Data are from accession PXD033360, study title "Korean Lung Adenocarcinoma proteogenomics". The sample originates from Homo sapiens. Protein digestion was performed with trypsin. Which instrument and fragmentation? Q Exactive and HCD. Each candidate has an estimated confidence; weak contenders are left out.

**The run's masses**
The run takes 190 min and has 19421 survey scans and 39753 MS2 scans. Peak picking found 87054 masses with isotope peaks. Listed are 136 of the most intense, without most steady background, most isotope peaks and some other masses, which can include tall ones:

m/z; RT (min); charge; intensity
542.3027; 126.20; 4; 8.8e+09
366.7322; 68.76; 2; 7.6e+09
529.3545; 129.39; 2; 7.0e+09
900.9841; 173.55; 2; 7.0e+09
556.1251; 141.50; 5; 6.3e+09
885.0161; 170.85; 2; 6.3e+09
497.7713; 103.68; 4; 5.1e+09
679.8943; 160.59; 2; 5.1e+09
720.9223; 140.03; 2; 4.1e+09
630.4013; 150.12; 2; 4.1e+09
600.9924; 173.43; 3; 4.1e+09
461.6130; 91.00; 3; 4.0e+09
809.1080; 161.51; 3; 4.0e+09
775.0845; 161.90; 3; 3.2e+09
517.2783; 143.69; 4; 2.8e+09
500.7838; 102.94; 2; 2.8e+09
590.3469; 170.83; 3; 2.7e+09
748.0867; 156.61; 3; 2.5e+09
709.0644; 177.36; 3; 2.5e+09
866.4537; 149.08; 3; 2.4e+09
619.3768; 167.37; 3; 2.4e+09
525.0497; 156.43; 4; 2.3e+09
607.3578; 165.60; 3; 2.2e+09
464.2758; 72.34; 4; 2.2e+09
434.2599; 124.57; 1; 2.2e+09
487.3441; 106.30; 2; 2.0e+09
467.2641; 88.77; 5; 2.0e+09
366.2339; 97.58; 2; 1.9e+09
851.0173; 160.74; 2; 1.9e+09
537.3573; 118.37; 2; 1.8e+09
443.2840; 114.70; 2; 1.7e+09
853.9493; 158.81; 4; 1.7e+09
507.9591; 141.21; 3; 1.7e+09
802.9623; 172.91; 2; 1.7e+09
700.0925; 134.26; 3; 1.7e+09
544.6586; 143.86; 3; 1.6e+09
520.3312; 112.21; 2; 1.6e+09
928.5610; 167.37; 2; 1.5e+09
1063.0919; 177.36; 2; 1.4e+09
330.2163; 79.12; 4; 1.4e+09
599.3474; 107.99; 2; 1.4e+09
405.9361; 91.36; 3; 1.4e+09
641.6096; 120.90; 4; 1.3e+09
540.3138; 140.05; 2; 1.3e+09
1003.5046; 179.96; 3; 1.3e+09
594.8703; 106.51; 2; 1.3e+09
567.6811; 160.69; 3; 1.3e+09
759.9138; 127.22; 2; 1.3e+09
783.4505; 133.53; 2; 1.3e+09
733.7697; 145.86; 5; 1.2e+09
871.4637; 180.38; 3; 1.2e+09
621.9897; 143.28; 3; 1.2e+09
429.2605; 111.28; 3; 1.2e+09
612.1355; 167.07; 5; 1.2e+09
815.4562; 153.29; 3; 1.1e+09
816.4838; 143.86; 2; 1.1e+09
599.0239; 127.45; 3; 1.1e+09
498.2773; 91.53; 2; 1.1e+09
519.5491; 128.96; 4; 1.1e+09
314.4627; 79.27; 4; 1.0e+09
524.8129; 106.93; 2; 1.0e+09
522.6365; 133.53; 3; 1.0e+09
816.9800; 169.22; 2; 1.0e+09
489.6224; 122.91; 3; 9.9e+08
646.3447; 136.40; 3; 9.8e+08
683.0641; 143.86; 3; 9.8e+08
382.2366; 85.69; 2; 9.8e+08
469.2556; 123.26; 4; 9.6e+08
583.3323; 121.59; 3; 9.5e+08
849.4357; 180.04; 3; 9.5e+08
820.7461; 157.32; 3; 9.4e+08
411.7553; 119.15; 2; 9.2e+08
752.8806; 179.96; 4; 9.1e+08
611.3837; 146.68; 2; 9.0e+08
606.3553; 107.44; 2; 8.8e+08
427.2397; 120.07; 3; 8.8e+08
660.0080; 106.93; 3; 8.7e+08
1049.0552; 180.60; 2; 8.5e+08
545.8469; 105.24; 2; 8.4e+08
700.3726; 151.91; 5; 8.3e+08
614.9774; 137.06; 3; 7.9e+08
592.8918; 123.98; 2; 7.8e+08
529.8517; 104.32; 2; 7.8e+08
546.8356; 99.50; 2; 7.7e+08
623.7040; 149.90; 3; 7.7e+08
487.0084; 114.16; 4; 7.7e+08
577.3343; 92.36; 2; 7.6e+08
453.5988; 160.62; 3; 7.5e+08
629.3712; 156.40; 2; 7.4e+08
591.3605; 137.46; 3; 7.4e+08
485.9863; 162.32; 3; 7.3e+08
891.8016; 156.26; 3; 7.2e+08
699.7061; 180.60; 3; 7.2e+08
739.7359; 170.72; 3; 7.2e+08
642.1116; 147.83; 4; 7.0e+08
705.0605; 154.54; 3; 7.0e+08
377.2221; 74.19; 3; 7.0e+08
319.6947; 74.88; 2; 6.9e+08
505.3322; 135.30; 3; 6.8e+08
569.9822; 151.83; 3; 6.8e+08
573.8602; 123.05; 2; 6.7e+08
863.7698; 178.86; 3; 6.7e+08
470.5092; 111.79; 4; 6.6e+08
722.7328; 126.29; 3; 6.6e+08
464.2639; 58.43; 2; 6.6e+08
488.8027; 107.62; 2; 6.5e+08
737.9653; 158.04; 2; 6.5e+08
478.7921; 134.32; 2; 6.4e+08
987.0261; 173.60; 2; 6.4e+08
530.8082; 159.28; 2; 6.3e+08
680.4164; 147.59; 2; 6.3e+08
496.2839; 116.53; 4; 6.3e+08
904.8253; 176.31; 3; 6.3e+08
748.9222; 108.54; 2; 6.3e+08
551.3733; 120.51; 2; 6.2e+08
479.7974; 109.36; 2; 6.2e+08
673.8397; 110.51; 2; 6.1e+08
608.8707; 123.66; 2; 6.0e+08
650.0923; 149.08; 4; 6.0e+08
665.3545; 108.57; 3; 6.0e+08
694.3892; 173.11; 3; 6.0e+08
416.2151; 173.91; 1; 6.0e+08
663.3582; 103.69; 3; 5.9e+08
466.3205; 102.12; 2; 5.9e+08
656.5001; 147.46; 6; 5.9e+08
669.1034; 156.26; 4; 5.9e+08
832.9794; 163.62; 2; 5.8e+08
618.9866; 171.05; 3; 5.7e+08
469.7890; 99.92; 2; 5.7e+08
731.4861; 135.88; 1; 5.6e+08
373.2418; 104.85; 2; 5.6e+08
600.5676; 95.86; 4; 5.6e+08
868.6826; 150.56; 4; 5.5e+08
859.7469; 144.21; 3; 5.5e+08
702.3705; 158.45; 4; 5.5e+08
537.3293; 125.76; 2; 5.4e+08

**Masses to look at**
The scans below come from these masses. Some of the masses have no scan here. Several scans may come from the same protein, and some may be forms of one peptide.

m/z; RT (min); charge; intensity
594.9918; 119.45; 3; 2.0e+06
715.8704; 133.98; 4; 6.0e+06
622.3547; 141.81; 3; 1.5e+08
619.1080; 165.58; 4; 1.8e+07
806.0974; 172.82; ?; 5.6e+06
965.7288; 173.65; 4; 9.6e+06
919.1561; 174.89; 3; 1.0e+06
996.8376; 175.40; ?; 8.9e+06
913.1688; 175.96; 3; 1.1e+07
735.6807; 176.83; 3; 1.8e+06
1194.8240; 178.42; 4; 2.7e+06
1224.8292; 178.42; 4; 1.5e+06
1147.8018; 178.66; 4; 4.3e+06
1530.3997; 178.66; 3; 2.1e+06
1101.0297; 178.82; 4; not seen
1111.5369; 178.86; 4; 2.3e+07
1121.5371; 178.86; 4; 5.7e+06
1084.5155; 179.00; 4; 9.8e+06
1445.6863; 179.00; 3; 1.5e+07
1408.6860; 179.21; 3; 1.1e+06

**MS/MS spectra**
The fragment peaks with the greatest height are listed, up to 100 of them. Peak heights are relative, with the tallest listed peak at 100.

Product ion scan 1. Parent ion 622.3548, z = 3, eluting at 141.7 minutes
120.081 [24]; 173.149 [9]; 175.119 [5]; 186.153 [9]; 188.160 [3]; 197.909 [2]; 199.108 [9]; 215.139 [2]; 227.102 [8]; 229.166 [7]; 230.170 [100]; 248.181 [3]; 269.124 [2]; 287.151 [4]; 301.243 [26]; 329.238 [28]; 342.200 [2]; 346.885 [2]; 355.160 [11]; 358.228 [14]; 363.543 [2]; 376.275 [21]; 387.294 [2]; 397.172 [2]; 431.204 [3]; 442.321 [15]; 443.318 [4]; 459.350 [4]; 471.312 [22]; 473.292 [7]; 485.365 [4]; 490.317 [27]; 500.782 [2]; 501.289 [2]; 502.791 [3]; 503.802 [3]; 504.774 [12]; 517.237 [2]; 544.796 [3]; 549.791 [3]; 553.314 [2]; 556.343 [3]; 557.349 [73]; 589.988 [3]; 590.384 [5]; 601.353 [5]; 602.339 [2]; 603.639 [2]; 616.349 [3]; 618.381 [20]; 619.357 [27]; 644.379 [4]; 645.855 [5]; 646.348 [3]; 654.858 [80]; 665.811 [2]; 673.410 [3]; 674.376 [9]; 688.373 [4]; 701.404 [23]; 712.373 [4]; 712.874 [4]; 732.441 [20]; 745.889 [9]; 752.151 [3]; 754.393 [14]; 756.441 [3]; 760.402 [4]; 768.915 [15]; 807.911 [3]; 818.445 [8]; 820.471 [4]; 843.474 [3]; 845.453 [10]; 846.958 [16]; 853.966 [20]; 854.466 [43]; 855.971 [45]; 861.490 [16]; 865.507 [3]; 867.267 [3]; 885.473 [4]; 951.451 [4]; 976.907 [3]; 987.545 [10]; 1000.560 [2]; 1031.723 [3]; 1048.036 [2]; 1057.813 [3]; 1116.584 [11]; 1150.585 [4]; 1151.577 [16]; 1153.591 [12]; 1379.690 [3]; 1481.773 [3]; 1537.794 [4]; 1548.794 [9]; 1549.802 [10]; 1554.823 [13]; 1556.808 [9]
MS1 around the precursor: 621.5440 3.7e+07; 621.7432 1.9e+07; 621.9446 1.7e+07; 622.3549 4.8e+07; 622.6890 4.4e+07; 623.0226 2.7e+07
Suggested sequence: [TMT6plex]-VLDSGFREIENK[TMT6plex] (very strong, 99%)
Annotation:
ion	m/z
F immonium	120.081
cleaved tag	230.170
a(1)	301.243
b(1)	329.238
y(1)	376.275
b(2)	442.321
y(2)-NH3	473.292
y(2)	490.317
y(6)-NH3(2+)	500.782
b(7)(2+)	502.791
b(3)	557.349
y(3)-H2O	601.353
y(3)-NH3	602.339
precursor-H2O(3+)	616.349
y(3)	619.357
b(4)	644.379
y(9)-H2O(2+)	645.855
y(9)-NH3(2+)	646.348
y(9)(2+)	654.858
a(5)	673.410
b(10)(2+)	688.373
b(5)	701.404
y(10)(2+)	712.373
y(10)(2+) iso1	712.874
y(4)	732.441
y(11)-NH3(2+)	760.402
y(11)(2+)	768.915
y(5)-H2O	843.474
y(5)	861.490
b(7)-NH3	987.545
y(6)-NH3	1000.560
b(8)-NH3	1116.584

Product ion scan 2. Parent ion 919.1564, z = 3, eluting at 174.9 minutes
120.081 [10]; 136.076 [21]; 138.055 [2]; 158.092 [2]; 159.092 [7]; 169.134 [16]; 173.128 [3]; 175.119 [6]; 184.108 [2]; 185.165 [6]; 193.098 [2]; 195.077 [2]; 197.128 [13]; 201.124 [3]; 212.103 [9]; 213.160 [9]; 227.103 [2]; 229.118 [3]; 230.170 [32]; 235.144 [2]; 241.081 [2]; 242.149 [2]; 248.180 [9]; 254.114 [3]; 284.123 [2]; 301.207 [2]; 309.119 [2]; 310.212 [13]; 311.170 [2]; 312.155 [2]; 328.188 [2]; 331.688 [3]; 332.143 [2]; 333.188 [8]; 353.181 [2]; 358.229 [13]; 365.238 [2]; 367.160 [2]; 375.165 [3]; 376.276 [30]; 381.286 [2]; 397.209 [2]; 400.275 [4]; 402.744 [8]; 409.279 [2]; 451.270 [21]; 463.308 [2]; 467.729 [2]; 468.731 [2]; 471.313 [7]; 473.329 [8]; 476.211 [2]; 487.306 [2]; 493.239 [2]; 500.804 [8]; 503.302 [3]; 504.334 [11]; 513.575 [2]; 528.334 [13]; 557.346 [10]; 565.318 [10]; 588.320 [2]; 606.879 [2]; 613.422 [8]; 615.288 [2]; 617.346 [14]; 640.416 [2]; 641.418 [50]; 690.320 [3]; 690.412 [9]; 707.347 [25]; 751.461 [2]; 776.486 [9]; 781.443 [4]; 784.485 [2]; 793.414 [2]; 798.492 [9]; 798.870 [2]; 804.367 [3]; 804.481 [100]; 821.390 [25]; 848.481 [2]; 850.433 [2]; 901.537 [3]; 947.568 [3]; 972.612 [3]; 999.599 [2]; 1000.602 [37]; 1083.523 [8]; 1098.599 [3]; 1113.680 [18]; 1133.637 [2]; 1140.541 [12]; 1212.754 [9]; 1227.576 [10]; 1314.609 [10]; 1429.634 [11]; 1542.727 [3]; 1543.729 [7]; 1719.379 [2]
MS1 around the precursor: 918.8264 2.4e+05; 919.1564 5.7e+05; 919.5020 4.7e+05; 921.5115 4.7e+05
Suggested sequence: [TMT6plex]-QIGLYPVLVIDSSGYVNPNYTGR as its M+1 isotope (very strong, 99%)
Annotation:
ion	m/z
Y immonium	136.076
y(1)-NH3	158.092
int PV-CO	169.134
y(1)	175.119
int NP-CO	184.108
int VL-CO	185.165
int PV	197.128
int ID-CO	201.124
int NP	212.103
int VL	213.160
int ID	229.118
cleaved tag	230.170
int PVL	310.212
int VNP	311.170
int VID	328.188
y(3)	333.188
b(1)	358.229
int PNY	375.165
int PVLV	409.279
b(2)	471.313
int PNYT	476.211
b(3)	528.334
a(4)	613.422
b(4)	641.418
y(6)-NH3	690.320
y(6)	707.347
a(5)	776.486
y(7)-NH3	804.367
b(5)	804.481
y(7)	821.390
b(6)	901.537
a(7)	972.612
b(7)	1000.602
y(9)	1083.523
b(8)	1113.680
y(10)	1140.541
b(9)	1212.754
y(11)	1227.576
y(12)	1314.609
y(13)	1429.634
y(14)	1542.727
y(14) iso1	1543.729

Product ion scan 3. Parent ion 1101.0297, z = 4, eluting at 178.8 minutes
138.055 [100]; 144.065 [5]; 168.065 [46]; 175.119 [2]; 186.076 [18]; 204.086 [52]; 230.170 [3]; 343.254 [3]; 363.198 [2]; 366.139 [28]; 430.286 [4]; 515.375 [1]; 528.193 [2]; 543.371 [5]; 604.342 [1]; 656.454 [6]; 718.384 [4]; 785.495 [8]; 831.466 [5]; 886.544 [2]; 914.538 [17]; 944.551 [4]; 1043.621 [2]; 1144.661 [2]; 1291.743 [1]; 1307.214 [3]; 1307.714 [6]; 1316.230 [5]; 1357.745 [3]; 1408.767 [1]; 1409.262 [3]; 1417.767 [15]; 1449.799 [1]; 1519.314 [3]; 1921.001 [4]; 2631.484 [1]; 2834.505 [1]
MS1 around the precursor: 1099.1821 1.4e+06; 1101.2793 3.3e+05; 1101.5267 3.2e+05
Suggested sequence: [TMT6plex]-LSLLEEPGNGTFTVILNQLTSR, glycosylated (about 1769 Da of glycan, composition uncertain), taking the precursor as the M+1 isotope peak (strong, 90%)
Annotation:
ion	m/z
HexNAc fragment oxonium	138.055
HexNAc fragment oxonium	144.065
HexNAc-2H2O oxonium	168.065
y(1)	175.119
HexNAc-H2O oxonium	186.076
HexNAc oxonium	204.086
cleaved tag	230.170
b(1)	343.254
y(3)	363.198
HexHexNAc oxonium	366.139
b(2)	430.286
a(3)	515.375
Hex2HexNAc oxonium	528.193
b(3)	543.371
y(5)	604.342
b(4)	656.454
y(6)	718.384
b(5)	785.495
y(7)	831.466
a(6)	886.544
b(6)	914.538
y(8)	944.551
y(9)	1043.621
y(10)	1144.661
y(11)	1291.743
Y0(2+)	1316.230
Y1(2+)	1417.767
y(13)	1449.799
Y2(2+)	1519.314

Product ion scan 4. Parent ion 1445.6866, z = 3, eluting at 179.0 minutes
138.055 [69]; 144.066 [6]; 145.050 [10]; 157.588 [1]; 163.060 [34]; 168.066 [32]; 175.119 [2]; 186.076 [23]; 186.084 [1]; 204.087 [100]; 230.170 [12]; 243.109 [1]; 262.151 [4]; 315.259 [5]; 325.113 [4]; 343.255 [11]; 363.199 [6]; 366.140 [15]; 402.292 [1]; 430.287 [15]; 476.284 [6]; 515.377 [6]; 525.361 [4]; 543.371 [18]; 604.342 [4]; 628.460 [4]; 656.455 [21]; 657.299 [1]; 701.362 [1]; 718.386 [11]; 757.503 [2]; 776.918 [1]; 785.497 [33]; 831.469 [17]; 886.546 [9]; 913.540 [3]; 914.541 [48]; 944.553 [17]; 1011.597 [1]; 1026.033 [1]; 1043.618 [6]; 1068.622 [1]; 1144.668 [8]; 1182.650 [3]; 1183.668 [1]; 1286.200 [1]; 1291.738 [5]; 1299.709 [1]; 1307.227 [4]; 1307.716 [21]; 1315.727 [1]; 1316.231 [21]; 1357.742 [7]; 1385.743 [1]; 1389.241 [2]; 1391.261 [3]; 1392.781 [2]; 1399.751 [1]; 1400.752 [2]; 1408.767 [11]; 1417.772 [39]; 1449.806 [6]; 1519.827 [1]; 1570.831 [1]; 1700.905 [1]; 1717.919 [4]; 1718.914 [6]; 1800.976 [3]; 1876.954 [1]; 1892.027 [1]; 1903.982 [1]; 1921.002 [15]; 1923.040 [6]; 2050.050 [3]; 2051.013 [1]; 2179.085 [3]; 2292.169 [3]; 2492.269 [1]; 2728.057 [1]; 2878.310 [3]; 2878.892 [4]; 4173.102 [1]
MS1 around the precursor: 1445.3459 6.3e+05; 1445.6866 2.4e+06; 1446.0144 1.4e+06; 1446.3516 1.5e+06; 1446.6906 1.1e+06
Suggested sequence: [TMT6plex]-LSLLEEPGN[Glycan:HexNAc2Hex8]GTFTVILNQLTSR as its M+1 isotope (strong, 90%)
Annotation:
ion	m/z
HexNAc fragment oxonium	138.055
HexNAc fragment oxonium	144.066
HexNAc-2H2O oxonium	168.066
y(1)	175.119
HexNAc-H2O oxonium	186.076
HexNAc oxonium	204.087
cleaved tag	230.170
int NQ	243.109
y(2)	262.151
a(1)	315.259
b(1)	343.255
y(3)	363.199
HexHexNAc oxonium	366.140
a(2)	402.292
b(2)	430.287
y(4)	476.284
a(3)	515.377
b(3)-H2O	525.361
b(3)	543.371
y(5)	604.342
a(4)	628.460
b(4)	656.455
y(6)-NH3	701.362
y(6)	718.386
a(5)	757.503
b(5)	785.497
y(7)	831.469
a(6)	886.546
b(6)	914.541
y(8)	944.553
b(7)	1011.597
y(9)	1043.618
b(8)	1068.622
y(10)	1144.668
b(9)	1182.650
y(11)	1291.738
Y0(2+)	1316.231
y(12)	1392.781
Y1(2+)	1417.772
y(13)	1449.806
b(13)-H2O	1570.831
y(16)-NH3	1700.905
y(16)	1717.919
y(16) iso1	1718.914

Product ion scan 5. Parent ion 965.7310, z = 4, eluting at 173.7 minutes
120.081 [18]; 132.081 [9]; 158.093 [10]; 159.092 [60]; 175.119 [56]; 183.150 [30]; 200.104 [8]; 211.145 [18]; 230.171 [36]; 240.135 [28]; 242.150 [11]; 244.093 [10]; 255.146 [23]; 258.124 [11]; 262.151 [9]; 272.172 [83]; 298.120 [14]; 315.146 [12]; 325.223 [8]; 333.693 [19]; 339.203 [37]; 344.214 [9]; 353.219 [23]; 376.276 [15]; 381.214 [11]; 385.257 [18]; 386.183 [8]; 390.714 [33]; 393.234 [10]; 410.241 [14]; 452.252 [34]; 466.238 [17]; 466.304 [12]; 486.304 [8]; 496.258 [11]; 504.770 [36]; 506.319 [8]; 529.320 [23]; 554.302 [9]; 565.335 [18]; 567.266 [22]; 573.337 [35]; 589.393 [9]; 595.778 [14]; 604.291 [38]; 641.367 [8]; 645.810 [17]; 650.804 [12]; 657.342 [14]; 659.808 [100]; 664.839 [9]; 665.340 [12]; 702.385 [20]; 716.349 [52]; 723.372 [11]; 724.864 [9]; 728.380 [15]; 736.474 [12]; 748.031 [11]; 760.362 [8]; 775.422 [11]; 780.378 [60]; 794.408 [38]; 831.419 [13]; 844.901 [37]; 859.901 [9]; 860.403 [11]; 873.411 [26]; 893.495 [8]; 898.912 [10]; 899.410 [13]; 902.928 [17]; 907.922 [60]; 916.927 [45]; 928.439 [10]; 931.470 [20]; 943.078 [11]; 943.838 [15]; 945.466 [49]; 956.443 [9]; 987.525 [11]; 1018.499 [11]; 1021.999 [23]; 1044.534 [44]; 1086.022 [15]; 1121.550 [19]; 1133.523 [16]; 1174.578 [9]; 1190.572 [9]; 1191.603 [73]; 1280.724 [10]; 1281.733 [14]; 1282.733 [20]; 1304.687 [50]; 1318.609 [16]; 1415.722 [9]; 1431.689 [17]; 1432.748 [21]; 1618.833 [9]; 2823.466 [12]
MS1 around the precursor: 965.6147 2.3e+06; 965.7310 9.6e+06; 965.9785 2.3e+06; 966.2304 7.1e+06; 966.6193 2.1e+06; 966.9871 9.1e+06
Suggested sequence: [TMT6plex]-YLC[Carbamidomethyl]GAHSDGQLQEGSPIQAWQLFVNEESTIPR (very strong, 99%)
Annotation:
ion	m/z
F immonium	120.081
y(1)-NH3	158.093
W immonium	159.092
y(1)	175.119
int PI-CO	183.150
int QA	200.104
int PI	211.145
cleaved tag	230.171
int QL	242.150
int NE	244.093
y(2)-NH3	255.146
int AW	258.124
y(2)	272.172
int WQ	315.146
int PIQ	339.203
y(3)	385.257
int QAW	386.183
b(1)	393.234
int PIQA	410.241
b(6)(2+)	466.238
y(4)	486.304
b(2)	506.319
b(8)(2+)	567.266
y(5)	573.337
b(9)(2+)	595.778
b(10)-H2O(2+)	650.804
b(10)(2+)	659.808
y(6)	702.385
b(11)(2+)	716.349
b(4)	723.372
b(12)(2+)	780.378
b(5)	794.408
y(7)	831.419
b(13)(2+)	844.901
b(14)(2+)	873.411
b(15)-H2O(2+)	907.922
b(15)(2+)	916.927
y(8)-NH3	928.439
b(6)	931.470
y(8)	945.466
b(16)-H2O(2+)	956.443
b(7)	1018.499
b(17)(2+)	1021.999
y(9)	1044.534
b(18)(2+)	1086.022
b(19)(2+)	1121.550
b(8)	1133.523
y(10)-NH3	1174.578
y(10)	1191.603
y(11)	1304.687
b(10)	1318.609
y(12)-NH3	1415.722
b(11)	1431.689
y(12)	1432.748
y(13)	1618.833

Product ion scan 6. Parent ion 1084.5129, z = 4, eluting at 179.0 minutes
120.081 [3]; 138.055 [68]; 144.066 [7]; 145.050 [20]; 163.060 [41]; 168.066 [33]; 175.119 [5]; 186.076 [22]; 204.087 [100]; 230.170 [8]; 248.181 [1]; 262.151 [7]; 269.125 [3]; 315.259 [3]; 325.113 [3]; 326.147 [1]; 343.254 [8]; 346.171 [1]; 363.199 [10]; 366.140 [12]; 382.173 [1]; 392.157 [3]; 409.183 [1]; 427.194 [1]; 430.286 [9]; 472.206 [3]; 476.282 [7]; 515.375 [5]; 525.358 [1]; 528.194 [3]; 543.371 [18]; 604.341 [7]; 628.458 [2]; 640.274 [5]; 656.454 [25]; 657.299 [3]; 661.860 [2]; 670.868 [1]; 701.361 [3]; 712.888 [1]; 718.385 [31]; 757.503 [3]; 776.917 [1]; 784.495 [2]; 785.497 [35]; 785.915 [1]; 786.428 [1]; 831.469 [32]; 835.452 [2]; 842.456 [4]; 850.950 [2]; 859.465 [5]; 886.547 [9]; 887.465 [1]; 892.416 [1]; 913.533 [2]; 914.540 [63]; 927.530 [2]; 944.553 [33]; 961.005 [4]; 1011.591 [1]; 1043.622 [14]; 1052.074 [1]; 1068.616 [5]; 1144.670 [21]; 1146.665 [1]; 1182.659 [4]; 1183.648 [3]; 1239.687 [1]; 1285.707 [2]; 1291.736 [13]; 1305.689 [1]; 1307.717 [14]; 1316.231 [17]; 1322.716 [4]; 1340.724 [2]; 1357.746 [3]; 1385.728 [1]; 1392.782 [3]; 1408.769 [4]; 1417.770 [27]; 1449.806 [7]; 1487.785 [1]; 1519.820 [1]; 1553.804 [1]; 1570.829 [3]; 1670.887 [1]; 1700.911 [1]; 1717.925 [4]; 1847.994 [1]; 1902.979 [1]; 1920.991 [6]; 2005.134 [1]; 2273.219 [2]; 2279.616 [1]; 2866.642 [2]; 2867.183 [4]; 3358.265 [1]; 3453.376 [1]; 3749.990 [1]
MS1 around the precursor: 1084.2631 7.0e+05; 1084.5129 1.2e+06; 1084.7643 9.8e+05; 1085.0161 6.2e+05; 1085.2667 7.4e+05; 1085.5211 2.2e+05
Suggested sequence: [TMT6plex]-LSLLEEPGN[Glycan:HexNAc2Hex8]GTFTVILNQLTSR as its M+1 isotope (strong, 90%)
Annotation:
ion	m/z
F immonium	120.081
HexNAc fragment oxonium	138.055
HexNAc fragment oxonium	144.066
HexNAc-2H2O oxonium	168.066
y(1)	175.119
HexNAc-H2O oxonium	186.076
HexNAc oxonium	204.087
cleaved tag	230.170
y(2)	262.151
int PGN	269.125
a(1)	315.259
int PGNG	326.147
b(1)	343.254
y(3)-NH3	346.171
y(3)	363.199
HexHexNAc oxonium	366.140
int PGNGT	427.194
b(2)	430.286
y(4)	476.282
a(3)	515.375
b(3)-H2O	525.358
Hex2HexNAc oxonium	528.194
b(3)	543.371
y(5)	604.341
a(4)	628.458
b(4)	656.454
y(6)-NH3	701.361
y(6)	718.385
a(5)	757.503
b(5)	785.497
y(7)	831.469
y(16)-NH3(2+)	850.950
y(16)(2+)	859.465
a(6)	886.547
b(6)	914.540
y(8)-NH3	927.530
y(8)	944.553
b(7)	1011.591
y(9)	1043.622
b(8)	1068.616
y(10)	1144.670
b(9)	1182.659
b(10)	1239.687
y(11)	1291.736
Y0(2+)	1316.231
b(11)-H2O	1322.716
b(11)	1340.724
y(12)	1392.782
Y1(2+)	1417.770
y(13)	1449.806
b(12)	1487.785
b(13)-H2O	1570.829
b(14)-NH3	1670.887
y(16)-NH3	1700.911
y(16)	1717.925

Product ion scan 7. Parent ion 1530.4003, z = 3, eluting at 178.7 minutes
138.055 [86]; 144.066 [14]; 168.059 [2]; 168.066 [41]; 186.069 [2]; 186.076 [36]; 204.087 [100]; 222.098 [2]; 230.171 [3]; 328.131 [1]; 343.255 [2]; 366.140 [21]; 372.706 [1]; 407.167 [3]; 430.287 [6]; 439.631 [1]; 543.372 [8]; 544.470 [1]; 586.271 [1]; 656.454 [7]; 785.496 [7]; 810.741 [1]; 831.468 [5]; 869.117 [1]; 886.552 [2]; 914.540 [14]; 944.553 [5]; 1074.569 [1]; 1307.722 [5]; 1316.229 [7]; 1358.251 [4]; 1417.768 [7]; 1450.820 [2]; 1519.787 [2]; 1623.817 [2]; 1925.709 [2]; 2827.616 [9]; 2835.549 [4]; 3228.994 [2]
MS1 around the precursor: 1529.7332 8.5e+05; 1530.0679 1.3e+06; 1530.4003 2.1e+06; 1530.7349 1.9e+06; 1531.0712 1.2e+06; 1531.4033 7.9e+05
Suggested sequence: [TMT6plex]-LSLLEEPGNGTFTVILNQLTSR with an N-glycan of about 1956 Da, composition not settled, taking the precursor as the M+2 isotope peak (strong, 90%)
Annotation:
ion	m/z
HexNAc fragment oxonium	138.055
HexNAc fragment oxonium	144.066
HexNAc-2H2O oxonium	168.066
HexNAc-H2O oxonium	186.076
HexNAc oxonium	204.087
cleaved tag	230.171
b(1)	343.255
HexHexNAc oxonium	366.140
b(2)	430.287
b(3)	543.372
b(4)	656.454
b(5)	785.496
y(7)	831.468
b(6)	914.540
y(8)	944.553
Y0(2+)	1316.229
Y1(2+)	1417.768

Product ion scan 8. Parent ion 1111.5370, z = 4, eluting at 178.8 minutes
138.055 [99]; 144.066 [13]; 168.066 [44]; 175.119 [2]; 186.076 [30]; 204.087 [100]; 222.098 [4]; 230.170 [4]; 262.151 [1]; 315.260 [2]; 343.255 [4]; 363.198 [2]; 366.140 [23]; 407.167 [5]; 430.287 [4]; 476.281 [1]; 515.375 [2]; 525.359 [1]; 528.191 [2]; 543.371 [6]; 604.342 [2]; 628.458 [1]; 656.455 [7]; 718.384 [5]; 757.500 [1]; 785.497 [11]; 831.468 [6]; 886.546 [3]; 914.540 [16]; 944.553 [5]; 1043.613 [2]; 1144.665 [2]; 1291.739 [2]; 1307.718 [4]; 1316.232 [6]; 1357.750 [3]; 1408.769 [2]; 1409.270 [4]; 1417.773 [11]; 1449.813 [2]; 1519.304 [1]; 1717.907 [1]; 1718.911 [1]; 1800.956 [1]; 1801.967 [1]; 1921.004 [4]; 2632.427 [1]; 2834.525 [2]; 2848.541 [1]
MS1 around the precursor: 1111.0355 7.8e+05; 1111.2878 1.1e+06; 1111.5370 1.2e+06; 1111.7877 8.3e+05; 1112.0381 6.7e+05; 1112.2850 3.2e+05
Suggested sequence: [TMT6plex]-LSLLEEPGNGTFTVILNQLTSR plus an N-glycan near 1810 Da; its composition is open, taking the precursor as the M+2 isotope peak (strong, 90%)
Annotation:
ion	m/z
HexNAc fragment oxonium	138.055
HexNAc fragment oxonium	144.066
HexNAc-2H2O oxonium	168.066
y(1)	175.119
HexNAc-H2O oxonium	186.076
HexNAc oxonium	204.087
cleaved tag	230.170
y(2)	262.151
a(1)	315.260
b(1)	343.255
y(3)	363.198
HexHexNAc oxonium	366.140
b(2)	430.287
y(4)	476.281
a(3)	515.375
b(3)-H2O	525.359
Hex2HexNAc oxonium	528.191
b(3)	543.371
y(5)	604.342
a(4)	628.458
b(4)	656.455
y(6)	718.384
a(5)	757.500
b(5)	785.497
y(7)	831.468
a(6)	886.546
b(6)	914.540
y(8)	944.553
y(9)	1043.613
y(10)	1144.665
y(11)	1291.739
Y0(2+)	1316.232
Y1(2+)	1417.773
y(13)	1449.813
Y2(2+)	1519.304
Y1	2834.525

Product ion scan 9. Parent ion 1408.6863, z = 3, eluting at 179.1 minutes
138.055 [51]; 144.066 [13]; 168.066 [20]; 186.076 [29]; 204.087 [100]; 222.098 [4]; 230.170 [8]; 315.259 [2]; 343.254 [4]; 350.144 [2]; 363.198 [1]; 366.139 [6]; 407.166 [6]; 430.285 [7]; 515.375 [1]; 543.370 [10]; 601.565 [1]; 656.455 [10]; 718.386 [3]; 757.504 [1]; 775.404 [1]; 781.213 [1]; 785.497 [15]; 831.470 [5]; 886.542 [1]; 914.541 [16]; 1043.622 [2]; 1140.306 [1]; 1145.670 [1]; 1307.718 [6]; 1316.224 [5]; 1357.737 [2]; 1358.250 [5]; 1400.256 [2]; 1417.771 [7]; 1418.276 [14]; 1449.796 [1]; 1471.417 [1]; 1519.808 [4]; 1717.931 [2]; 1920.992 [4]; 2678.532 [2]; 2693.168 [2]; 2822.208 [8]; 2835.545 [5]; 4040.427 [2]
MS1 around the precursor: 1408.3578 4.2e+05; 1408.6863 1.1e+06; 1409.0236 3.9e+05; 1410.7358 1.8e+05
Suggested sequence: [TMT6plex]-LSLLEEPGNGTFTVILNQLTSR with an N-glycan of about 1591 Da, composition not settled, taking the precursor as the M+2 isotope peak (strong, 90%)
Annotation:
ion	m/z
HexNAc fragment oxonium	138.055
HexNAc fragment oxonium	144.066
HexNAc-2H2O oxonium	168.066
HexNAc-H2O oxonium	186.076
HexNAc oxonium	204.087
cleaved tag	230.170
a(1)	315.259
b(1)	343.254
y(3)	363.198
HexHexNAc oxonium	366.139
b(2)	430.285
a(3)	515.375
b(3)	543.370
b(4)	656.455
y(6)	718.386
a(5)	757.504
b(5)	785.497
y(7)	831.470
a(6)	886.542
b(6)	914.541
y(9)	1043.622
Y0(2+)	1316.224
Y1(2+)	1417.771
Y1(2+) iso1	1418.276
y(13)	1449.796
y(16)	1717.931

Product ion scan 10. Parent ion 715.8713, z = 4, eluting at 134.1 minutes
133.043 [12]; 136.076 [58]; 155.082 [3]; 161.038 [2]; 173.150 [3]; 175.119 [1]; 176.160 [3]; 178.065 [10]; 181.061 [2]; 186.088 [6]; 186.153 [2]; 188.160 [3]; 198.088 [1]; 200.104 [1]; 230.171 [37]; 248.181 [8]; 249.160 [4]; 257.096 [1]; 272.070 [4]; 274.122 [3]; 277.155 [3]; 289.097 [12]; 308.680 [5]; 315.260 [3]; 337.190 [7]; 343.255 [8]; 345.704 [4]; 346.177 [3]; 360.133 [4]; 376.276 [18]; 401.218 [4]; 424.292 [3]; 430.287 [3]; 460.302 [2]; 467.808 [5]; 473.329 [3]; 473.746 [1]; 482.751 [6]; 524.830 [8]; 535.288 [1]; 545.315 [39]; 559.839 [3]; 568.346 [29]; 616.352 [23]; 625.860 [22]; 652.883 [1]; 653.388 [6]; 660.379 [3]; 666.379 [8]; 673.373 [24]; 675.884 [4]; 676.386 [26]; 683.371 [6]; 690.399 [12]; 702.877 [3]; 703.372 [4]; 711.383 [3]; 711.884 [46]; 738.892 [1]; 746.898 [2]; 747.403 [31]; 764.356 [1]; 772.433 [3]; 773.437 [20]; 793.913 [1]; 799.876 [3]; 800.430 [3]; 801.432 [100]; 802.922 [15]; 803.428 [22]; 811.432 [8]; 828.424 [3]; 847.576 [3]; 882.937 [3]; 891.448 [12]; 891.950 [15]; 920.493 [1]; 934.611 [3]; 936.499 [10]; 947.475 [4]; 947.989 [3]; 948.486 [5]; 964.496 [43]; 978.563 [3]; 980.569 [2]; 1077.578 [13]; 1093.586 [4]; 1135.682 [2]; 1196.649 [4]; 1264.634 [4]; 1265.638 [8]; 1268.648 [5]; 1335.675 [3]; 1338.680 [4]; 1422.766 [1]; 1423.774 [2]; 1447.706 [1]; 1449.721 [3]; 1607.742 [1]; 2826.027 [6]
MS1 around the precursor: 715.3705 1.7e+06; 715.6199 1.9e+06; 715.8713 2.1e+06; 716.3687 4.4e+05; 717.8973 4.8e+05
Suggested sequence: [TMT6plex]-LSDAGQYLC[Carbamidomethyl]QAGDDSNSNK[TMT6plex]K[TMT6plex] as its M+2 isotope (very strong, 99%)
Annotation:
ion	m/z
C(cam) immonium	133.043
Y immonium	136.076
int GQ	186.088
int QA	200.104
cleaved tag	230.171
int YL-CO	249.160
int LC[Carbamidomethyl]	274.122
int YL	277.155
int C[Carbamidomethyl]Q	289.097
a(1)	315.260
b(1)	343.255
int C[Carbamidomethyl]QA	360.133
y(1)	376.276
y(3)(2+)	424.292
b(2)	430.287
y(4)(2+)	467.808
y(5)(2+)	524.830
b(3)	545.315
y(6)(2+)	568.346
b(4)	616.352
y(7)(2+)	625.860
b(5)	673.373
y(8)(2+)	683.371
y(9)-H2O(2+)	702.877
y(9)-NH3(2+)	703.372
y(9)(2+)	711.884
y(10)-NH3(2+)	738.892
y(10)(2+)	747.403
a(6)	773.437
b(6)	801.432
y(11)-NH3(2+)	802.922
y(11)-NH3(2+) iso1	803.428
y(11)(2+)	811.432
y(3)	847.576
y(12)-NH3(2+)	882.937
y(12)(2+)	891.448
y(12)(2+) iso1	891.950
y(4)	934.611
a(7)	936.499
b(7)-NH3	947.475
y(13)(2+)	947.989
y(13)(2+) iso1	948.486
b(7)	964.496
b(8)	1077.578
y(6)	1135.682
y(9)	1422.766
y(9) iso1	1423.774

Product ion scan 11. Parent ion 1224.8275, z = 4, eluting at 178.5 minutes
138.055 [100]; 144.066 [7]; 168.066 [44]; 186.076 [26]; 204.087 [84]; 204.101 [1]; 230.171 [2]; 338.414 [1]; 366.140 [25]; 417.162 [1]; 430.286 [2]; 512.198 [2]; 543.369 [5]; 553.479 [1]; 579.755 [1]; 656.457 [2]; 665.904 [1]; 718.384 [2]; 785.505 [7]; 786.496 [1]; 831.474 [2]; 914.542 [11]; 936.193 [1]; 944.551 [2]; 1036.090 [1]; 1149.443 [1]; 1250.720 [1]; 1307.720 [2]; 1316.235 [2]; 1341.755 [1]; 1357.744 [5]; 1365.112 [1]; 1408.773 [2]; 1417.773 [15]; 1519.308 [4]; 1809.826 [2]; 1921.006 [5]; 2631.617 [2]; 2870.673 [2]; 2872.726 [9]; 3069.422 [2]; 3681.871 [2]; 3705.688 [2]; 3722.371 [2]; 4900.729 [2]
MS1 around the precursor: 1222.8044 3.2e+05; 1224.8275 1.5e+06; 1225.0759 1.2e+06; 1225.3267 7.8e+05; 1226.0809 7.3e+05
Suggested sequence: [TMT6plex]-LSLLEEPGNGTFTVILNQLTSR carrying about 2264 Da of N-glycan of unsettled composition, taking the precursor as the M+1 isotope peak (strong, 90%)
Annotation:
ion	m/z
HexNAc fragment oxonium	138.055
HexNAc fragment oxonium	144.066
HexNAc-2H2O oxonium	168.066
HexNAc-H2O oxonium	186.076
HexNAc oxonium	204.087
cleaved tag	230.171
HexHexNAc oxonium	366.140
b(2)	430.286
HexHexNAcFuc oxonium	512.198
b(3)	543.369
b(4)	656.457
y(6)	718.384
b(5)	785.505
y(7)	831.474
b(6)	914.542
y(8)	944.551
Y0(2+)	1316.235
Y1(2+)	1417.773
Y2(2+)	1519.308

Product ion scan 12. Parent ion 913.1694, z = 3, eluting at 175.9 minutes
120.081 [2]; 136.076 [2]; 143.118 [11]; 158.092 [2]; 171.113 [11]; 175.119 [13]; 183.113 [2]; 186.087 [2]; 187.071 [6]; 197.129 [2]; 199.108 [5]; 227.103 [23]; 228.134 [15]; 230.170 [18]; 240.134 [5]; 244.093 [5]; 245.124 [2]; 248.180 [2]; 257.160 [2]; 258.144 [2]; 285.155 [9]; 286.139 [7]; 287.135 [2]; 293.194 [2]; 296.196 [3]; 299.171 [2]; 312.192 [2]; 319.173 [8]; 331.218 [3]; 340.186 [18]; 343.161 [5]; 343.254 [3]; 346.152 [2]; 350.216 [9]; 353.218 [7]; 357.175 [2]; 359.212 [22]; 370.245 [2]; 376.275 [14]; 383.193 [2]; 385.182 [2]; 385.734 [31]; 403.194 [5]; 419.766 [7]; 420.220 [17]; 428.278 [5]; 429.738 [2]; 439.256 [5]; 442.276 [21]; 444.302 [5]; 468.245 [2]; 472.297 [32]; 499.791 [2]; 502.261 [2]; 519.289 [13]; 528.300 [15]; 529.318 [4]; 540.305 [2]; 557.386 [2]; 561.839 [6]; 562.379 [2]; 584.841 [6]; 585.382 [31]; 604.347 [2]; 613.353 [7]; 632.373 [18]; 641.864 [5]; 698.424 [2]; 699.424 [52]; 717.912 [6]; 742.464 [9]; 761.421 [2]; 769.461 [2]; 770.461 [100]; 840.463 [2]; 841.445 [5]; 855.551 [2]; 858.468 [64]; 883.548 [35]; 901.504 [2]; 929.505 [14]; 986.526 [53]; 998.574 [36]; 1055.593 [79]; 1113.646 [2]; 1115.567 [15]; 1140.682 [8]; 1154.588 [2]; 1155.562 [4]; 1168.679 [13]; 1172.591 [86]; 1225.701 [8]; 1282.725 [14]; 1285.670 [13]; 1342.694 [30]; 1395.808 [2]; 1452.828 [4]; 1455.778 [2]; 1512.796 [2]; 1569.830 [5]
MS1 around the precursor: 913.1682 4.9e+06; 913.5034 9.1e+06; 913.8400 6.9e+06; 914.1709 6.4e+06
Suggested sequence: [TMT6plex]-EIINAIDGIGGLGIGEGAPEIVTGSR (very strong, 99%)
Annotation:
ion	m/z
int GI-CO	143.118
y(1)-NH3	158.092
int GI	171.113
y(1)	175.119
int NA	186.087
int GE	187.071
int PE-CO	199.108
int PE	227.103
int IN	228.134
cleaved tag	230.170
int VTG-H2O	240.134
int GEG	244.093
y(2)-NH3	245.124
int VTG	258.144
int GIGG	285.155
int IDG	286.139
int INA	299.171
y(3)	319.173
a(1)	331.218
int PEI	340.186
int DGIG	343.161
int AIDG	357.175
b(1)	359.212
y(4)-NH3	403.194
y(4)	420.220
y(8)(2+)	429.738
int PEIV	439.256
a(2)	444.302
b(2)	472.297
y(5)-NH3	502.261
y(5)	519.289
int PEIVT	540.305
a(3)	557.386
b(3)	585.382
y(6)	632.373
b(4)	699.424
a(5)	742.464
y(7)	761.421
b(5)	770.461
y(8)-H2O	840.463
y(8)-NH3	841.445
a(6)	855.551
y(8)	858.468
b(6)	883.548
y(9)	929.505
y(10)	986.526
b(7)	998.574
b(8)	1055.593
y(11)	1115.567
a(9)	1140.682
y(12)-H2O	1154.588
y(12)-NH3	1155.562
b(9)	1168.679
y(12)	1172.591
b(10)	1225.701
b(11)	1282.725
y(13)	1285.670
y(14)	1342.694
b(12)	1395.808
b(13)	1452.828
y(15)	1455.778
y(16)	1512.796
y(17)	1569.830

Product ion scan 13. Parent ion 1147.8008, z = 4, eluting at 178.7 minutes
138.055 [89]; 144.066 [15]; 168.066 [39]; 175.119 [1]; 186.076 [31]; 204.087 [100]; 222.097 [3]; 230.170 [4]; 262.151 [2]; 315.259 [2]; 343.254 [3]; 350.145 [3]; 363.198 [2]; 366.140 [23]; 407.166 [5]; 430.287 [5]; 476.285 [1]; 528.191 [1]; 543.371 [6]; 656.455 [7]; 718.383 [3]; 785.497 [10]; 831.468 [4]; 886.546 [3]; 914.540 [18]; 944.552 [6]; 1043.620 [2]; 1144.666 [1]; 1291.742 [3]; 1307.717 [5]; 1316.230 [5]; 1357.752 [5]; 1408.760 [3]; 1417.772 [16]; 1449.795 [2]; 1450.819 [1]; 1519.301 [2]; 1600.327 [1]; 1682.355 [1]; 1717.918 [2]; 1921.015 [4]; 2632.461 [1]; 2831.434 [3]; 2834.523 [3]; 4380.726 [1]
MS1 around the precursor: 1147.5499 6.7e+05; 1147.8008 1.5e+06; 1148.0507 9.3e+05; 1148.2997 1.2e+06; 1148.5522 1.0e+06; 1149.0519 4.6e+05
Suggested sequence: [TMT6plex]-LSLLEEPGNGTFTVILNQLTSR plus an N-glycan near 1956 Da; its composition is open, taking the precursor as the M+1 isotope peak (strong, 90%)
Annotation:
ion	m/z
HexNAc fragment oxonium	138.055
HexNAc fragment oxonium	144.066
HexNAc-2H2O oxonium	168.066
y(1)	175.119
HexNAc-H2O oxonium	186.076
HexNAc oxonium	204.087
cleaved tag	230.170
y(2)	262.151
a(1)	315.259
b(1)	343.254
y(3)	363.198
HexHexNAc oxonium	366.140
b(2)	430.287
y(4)	476.285
Hex2HexNAc oxonium	528.191
b(3)	543.371
b(4)	656.455
y(6)	718.383
b(5)	785.497
y(7)	831.468
a(6)	886.546
b(6)	914.540
y(8)	944.552
y(9)	1043.620
y(10)	1144.666
y(11)	1291.742
Y0(2+)	1316.230
Y1(2+)	1417.772
y(13)	1449.795
Y2(2+)	1519.301
Y3(2+)	1600.327
y(16)	1717.918
Y1	2834.523

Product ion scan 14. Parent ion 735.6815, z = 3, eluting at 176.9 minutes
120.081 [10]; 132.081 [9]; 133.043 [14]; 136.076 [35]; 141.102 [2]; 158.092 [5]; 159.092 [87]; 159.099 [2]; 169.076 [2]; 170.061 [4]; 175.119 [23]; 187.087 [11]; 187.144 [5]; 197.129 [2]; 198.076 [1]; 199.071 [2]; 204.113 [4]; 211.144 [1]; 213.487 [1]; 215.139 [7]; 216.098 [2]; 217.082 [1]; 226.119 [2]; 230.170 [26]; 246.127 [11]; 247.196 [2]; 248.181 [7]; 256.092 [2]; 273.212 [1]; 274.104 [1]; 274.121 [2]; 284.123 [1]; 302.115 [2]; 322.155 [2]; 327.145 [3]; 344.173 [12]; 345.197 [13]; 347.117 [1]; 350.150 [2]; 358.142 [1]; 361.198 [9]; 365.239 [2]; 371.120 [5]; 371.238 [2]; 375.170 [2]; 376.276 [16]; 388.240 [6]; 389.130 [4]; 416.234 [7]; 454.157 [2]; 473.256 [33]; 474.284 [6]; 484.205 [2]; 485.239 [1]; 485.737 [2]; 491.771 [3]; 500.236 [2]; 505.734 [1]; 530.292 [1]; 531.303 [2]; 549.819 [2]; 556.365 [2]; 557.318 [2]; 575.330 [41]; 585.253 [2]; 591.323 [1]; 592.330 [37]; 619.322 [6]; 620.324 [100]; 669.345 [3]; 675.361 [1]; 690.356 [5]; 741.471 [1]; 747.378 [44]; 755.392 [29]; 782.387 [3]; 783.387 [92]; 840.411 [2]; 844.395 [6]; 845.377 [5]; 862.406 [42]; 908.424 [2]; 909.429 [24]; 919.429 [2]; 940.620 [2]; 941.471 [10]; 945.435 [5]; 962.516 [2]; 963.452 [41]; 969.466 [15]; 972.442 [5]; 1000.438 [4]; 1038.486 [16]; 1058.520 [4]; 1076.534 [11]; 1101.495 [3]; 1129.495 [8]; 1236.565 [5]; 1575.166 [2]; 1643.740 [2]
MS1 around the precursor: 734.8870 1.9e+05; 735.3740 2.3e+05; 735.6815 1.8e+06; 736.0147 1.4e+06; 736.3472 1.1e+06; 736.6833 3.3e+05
Suggested sequence: [TMT6plex]-DAGFYWC[Carbamidomethyl]LTN[Deamidated]GDTLWR (very strong, 99%)
Annotation:
ion	m/z
F immonium	120.081
C(cam) immonium	133.043
Y immonium	136.076
y(1)-NH3	158.092
W immonium	159.092
y(1)	175.119
int LT-CO	187.144
int LT-H2O	197.129
int TN[Deamidated]-H2O	199.071
int LT	215.139
int TN[Deamidated]	217.082
cleaved tag	230.170
int C[Carbamidomethyl]L-CO	246.127
int TN[Deamidated]G-H2O	256.092
int TN[Deamidated]G	274.104
int C[Carbamidomethyl]L	274.121
int YW-CO	322.155
y(2)-NH3	344.173
b(1)	345.197
int WC[Carbamidomethyl]	347.117
int YW	350.150
y(2)	361.198
int C[Carbamidomethyl]LT	375.170
a(2)	388.240
int TN[Deamidated]GD	389.130
b(2)	416.234
b(3)	473.256
y(3)	474.284
y(4)-H2O	557.318
y(4)	575.330
a(4)	592.330
b(4)	620.324
y(5)	690.356
y(6)	747.378
a(5)	755.392
b(5)	783.387
y(7)-H2O	844.395
y(7)-NH3	845.377
y(7)	862.406
a(6)	941.471
y(8)-H2O	945.435
y(8)	963.452
b(6)	969.466
y(9)-H2O	1058.520
y(9)	1076.534
a(7)	1101.495
b(7)	1129.495
y(10)	1236.565

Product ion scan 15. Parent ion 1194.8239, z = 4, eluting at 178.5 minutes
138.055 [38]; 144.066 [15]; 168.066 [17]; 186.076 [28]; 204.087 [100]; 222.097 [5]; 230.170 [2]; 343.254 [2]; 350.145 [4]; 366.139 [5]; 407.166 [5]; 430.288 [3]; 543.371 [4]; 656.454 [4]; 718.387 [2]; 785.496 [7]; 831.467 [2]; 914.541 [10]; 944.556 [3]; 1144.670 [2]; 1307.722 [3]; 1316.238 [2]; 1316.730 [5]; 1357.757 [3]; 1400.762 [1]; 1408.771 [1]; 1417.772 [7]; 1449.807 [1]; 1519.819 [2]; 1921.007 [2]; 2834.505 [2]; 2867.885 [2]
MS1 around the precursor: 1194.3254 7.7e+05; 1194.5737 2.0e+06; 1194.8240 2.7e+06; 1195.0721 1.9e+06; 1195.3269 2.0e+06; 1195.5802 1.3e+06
Suggested sequence: [TMT6plex]-LSLLEEPGNGTFTVILNQLTSR plus an N-glycan near 2143 Da; its composition is open, taking the precursor as the M+2 isotope peak (strong, 90%)
Annotation:
ion	m/z
HexNAc fragment oxonium	138.055
HexNAc fragment oxonium	144.066
HexNAc-2H2O oxonium	168.066
HexNAc-H2O oxonium	186.076
HexNAc oxonium	204.087
cleaved tag	230.170
b(1)	343.254
HexHexNAc oxonium	366.139
b(2)	430.288
b(3)	543.371
b(4)	656.454
y(6)	718.387
b(5)	785.496
y(7)	831.467
b(6)	914.541
y(8)	944.556
y(10)	1144.670
Y0(2+)	1316.238
Y0(2+) iso1	1316.730
Y1(2+)	1417.772
y(13)	1449.807

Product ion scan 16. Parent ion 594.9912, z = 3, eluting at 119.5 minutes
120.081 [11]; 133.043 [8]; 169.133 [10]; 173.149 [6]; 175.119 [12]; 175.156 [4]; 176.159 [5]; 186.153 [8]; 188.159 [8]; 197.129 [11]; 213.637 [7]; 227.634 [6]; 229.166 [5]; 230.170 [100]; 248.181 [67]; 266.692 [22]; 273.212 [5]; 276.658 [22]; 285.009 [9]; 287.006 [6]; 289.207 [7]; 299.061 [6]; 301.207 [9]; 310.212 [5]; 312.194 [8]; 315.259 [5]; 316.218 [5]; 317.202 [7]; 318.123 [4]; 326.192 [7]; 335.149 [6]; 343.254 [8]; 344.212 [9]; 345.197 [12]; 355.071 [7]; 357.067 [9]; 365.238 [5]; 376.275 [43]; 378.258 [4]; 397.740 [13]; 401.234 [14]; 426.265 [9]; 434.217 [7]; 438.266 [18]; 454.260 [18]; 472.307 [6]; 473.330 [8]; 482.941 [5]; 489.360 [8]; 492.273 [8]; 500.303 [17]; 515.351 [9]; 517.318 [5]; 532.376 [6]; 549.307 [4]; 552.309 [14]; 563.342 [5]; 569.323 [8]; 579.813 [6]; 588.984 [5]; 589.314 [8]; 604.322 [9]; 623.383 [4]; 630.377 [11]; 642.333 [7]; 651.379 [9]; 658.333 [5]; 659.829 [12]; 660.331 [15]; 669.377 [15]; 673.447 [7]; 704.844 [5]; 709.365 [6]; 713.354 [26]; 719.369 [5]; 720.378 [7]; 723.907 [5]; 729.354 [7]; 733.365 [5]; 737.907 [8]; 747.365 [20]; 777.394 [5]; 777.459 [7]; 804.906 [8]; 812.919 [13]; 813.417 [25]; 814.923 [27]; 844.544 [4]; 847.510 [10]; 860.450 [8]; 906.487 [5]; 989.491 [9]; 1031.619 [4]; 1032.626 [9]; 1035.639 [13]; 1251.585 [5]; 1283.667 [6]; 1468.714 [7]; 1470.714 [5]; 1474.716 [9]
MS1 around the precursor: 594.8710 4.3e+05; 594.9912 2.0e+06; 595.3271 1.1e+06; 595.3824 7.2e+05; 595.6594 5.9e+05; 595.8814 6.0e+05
Suggested sequence: [TMT6plex]-NGVC[Carbamidomethyl]SLEFDRK[TMT6plex] (very strong, 99%)
Annotation:
ion	m/z
F immonium	120.081
C(cam) immonium	133.043
cleaved tag	230.170
y(2)(2+)	266.692
a(1)	316.218
b(1)	344.212
y(1)	376.275
y(4)(2+)	397.740
b(2)	401.234
a(3)	472.307
b(3)	500.303
y(2)-NH3	515.351
y(2)	532.376
precursor-H2O(3+)	588.984
precursor-NH3(3+)	589.314
y(3)-NH3	630.377
y(8)(2+)	642.333
b(4)	660.331
a(5)	719.369
y(10)(2+)	720.378
b(5)-H2O	729.354
b(5)	747.365
b(6)	860.450
y(5)-NH3	906.487
b(7)	989.491
b(9)	1251.585
y(8)	1283.667

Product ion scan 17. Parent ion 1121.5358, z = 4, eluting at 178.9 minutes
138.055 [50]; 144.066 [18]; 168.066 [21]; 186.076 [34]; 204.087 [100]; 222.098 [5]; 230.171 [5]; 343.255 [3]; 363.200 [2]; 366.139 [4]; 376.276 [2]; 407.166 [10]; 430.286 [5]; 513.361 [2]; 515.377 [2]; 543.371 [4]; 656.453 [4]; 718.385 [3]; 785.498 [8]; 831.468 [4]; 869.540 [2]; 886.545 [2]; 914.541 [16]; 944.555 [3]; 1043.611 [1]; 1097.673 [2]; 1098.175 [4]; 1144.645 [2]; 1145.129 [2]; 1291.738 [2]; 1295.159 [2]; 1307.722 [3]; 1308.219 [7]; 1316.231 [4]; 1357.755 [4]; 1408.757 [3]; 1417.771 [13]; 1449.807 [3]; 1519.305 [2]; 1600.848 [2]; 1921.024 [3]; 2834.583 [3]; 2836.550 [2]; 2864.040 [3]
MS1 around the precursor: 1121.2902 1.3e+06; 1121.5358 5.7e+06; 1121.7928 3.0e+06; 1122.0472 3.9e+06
Suggested sequence: [TMT6plex]-LSLLEEPGNGTFTVILNQLTSR plus an N-glycan near 1851 Da; its composition is open, taking the precursor as the M+1 isotope peak (strong, 90%)
Annotation:
ion	m/z
HexNAc fragment oxonium	138.055
HexNAc fragment oxonium	144.066
HexNAc-2H2O oxonium	168.066
HexNAc-H2O oxonium	186.076
HexNAc oxonium	204.087
cleaved tag	230.171
b(1)	343.255
y(3)	363.200
HexHexNAc oxonium	366.139
b(2)	430.286
a(3)	515.377
b(3)	543.371
b(4)	656.453
y(6)	718.385
b(5)	785.498
y(7)	831.468
a(6)	886.545
b(6)	914.541
y(8)	944.555
y(11)	1291.738
Y0(2+)	1316.231
Y1(2+)	1417.771
y(13)	1449.807
Y2(2+)	1519.305

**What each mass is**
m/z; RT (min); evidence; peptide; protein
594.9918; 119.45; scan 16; [TMT6plex]-NGVC[Carbamidomethyl]SLEFDRK[TMT6plex]; DNAAF10
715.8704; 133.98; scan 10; [TMT6plex]-LSDAGQYLC[Carbamidomethyl]QAGDDSNSNK[TMT6plex]K[TMT6plex] as its M+2 isotope; PIGR
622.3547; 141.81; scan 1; [TMT6plex]-VLDSGFREIENK[TMT6plex]; PIGR
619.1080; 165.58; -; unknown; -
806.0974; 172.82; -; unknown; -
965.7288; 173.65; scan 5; [TMT6plex]-YLC[Carbamidomethyl]GAHSDGQLQEGSPIQAWQLFVNEESTIPR; PIGR
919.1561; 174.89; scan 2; [TMT6plex]-QIGLYPVLVIDSSGYVNPNYTGR as its M+1 isotope; PIGR
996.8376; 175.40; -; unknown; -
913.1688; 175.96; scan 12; [TMT6plex]-EIINAIDGIGGLGIGEGAPEIVTGSR; DNAAF10
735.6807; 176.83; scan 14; [TMT6plex]-DAGFYWC[Carbamidomethyl]LTN[Deamidated]GDTLWR; PIGR
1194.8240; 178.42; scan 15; [TMT6plex]-LSLLEEPGNGTFTVILNQLTSR with an N-glycan of about 2143 Da, composition not settled, taking the precursor as the M+2 isotope peak; PIGR
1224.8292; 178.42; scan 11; [TMT6plex]-LSLLEEPGNGTFTVILNQLTSR, glycosylated (about 2264 Da of glycan, composition uncertain), taking the precursor as the M+1 isotope peak; PIGR
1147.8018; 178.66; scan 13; [TMT6plex]-LSLLEEPGNGTFTVILNQLTSR, glycosylated (about 1956 Da of glycan, composition uncertain), taking the precursor as the M+1 isotope peak; PIGR
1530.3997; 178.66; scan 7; [TMT6plex]-LSLLEEPGNGTFTVILNQLTSR with an N-glycan of about 1956 Da, composition not settled, taking the precursor as the M+2 isotope peak; PIGR
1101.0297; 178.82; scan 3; [TMT6plex]-LSLLEEPGNGTFTVILNQLTSR, glycosylated (about 1769 Da of glycan, composition uncertain), taking the precursor as the M+1 isotope peak; PIGR
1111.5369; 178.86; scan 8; [TMT6plex]-LSLLEEPGNGTFTVILNQLTSR with an N-glycan of about 1810 Da, composition not settled, taking the precursor as the M+2 isotope peak; PIGR
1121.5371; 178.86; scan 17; [TMT6plex]-LSLLEEPGNGTFTVILNQLTSR carrying about 1851 Da of N-glycan of unsettled composition, taking the precursor as the M+1 isotope peak; PIGR
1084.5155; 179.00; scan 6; [TMT6plex]-LSLLEEPGN[Glycan:HexNAc2Hex8]GTFTVILNQLTSR as its M+1 isotope; PIGR
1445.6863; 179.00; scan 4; [TMT6plex]-LSLLEEPGN[Glycan:HexNAc2Hex8]GTFTVILNQLTSR as its M+1 isotope; PIGR
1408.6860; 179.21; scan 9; [TMT6plex]-LSLLEEPGNGTFTVILNQLTSR, glycosylated (about 1591 Da of glycan, composition uncertain), taking the precursor as the M+2 isotope peak; PIGR

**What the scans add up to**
- Scans 1, 2, 3, 4, 5, 6, 7, 8, 9, 10, 11, 13, 14, 15 and 17: 6 peptides of Polymeric immunoglobulin receptor (PIGR, P01833). These scans cover residues 168-190, 212-231, 323-354, 413-450 and 586-597 of its 764 residues.
- Scans 12 and 16: 2 peptides of Dynein axonemal assembly factor 10 (DNAAF10, Q96MX6). These scans cover residues 112-137 and 210-220 of its 357 residues.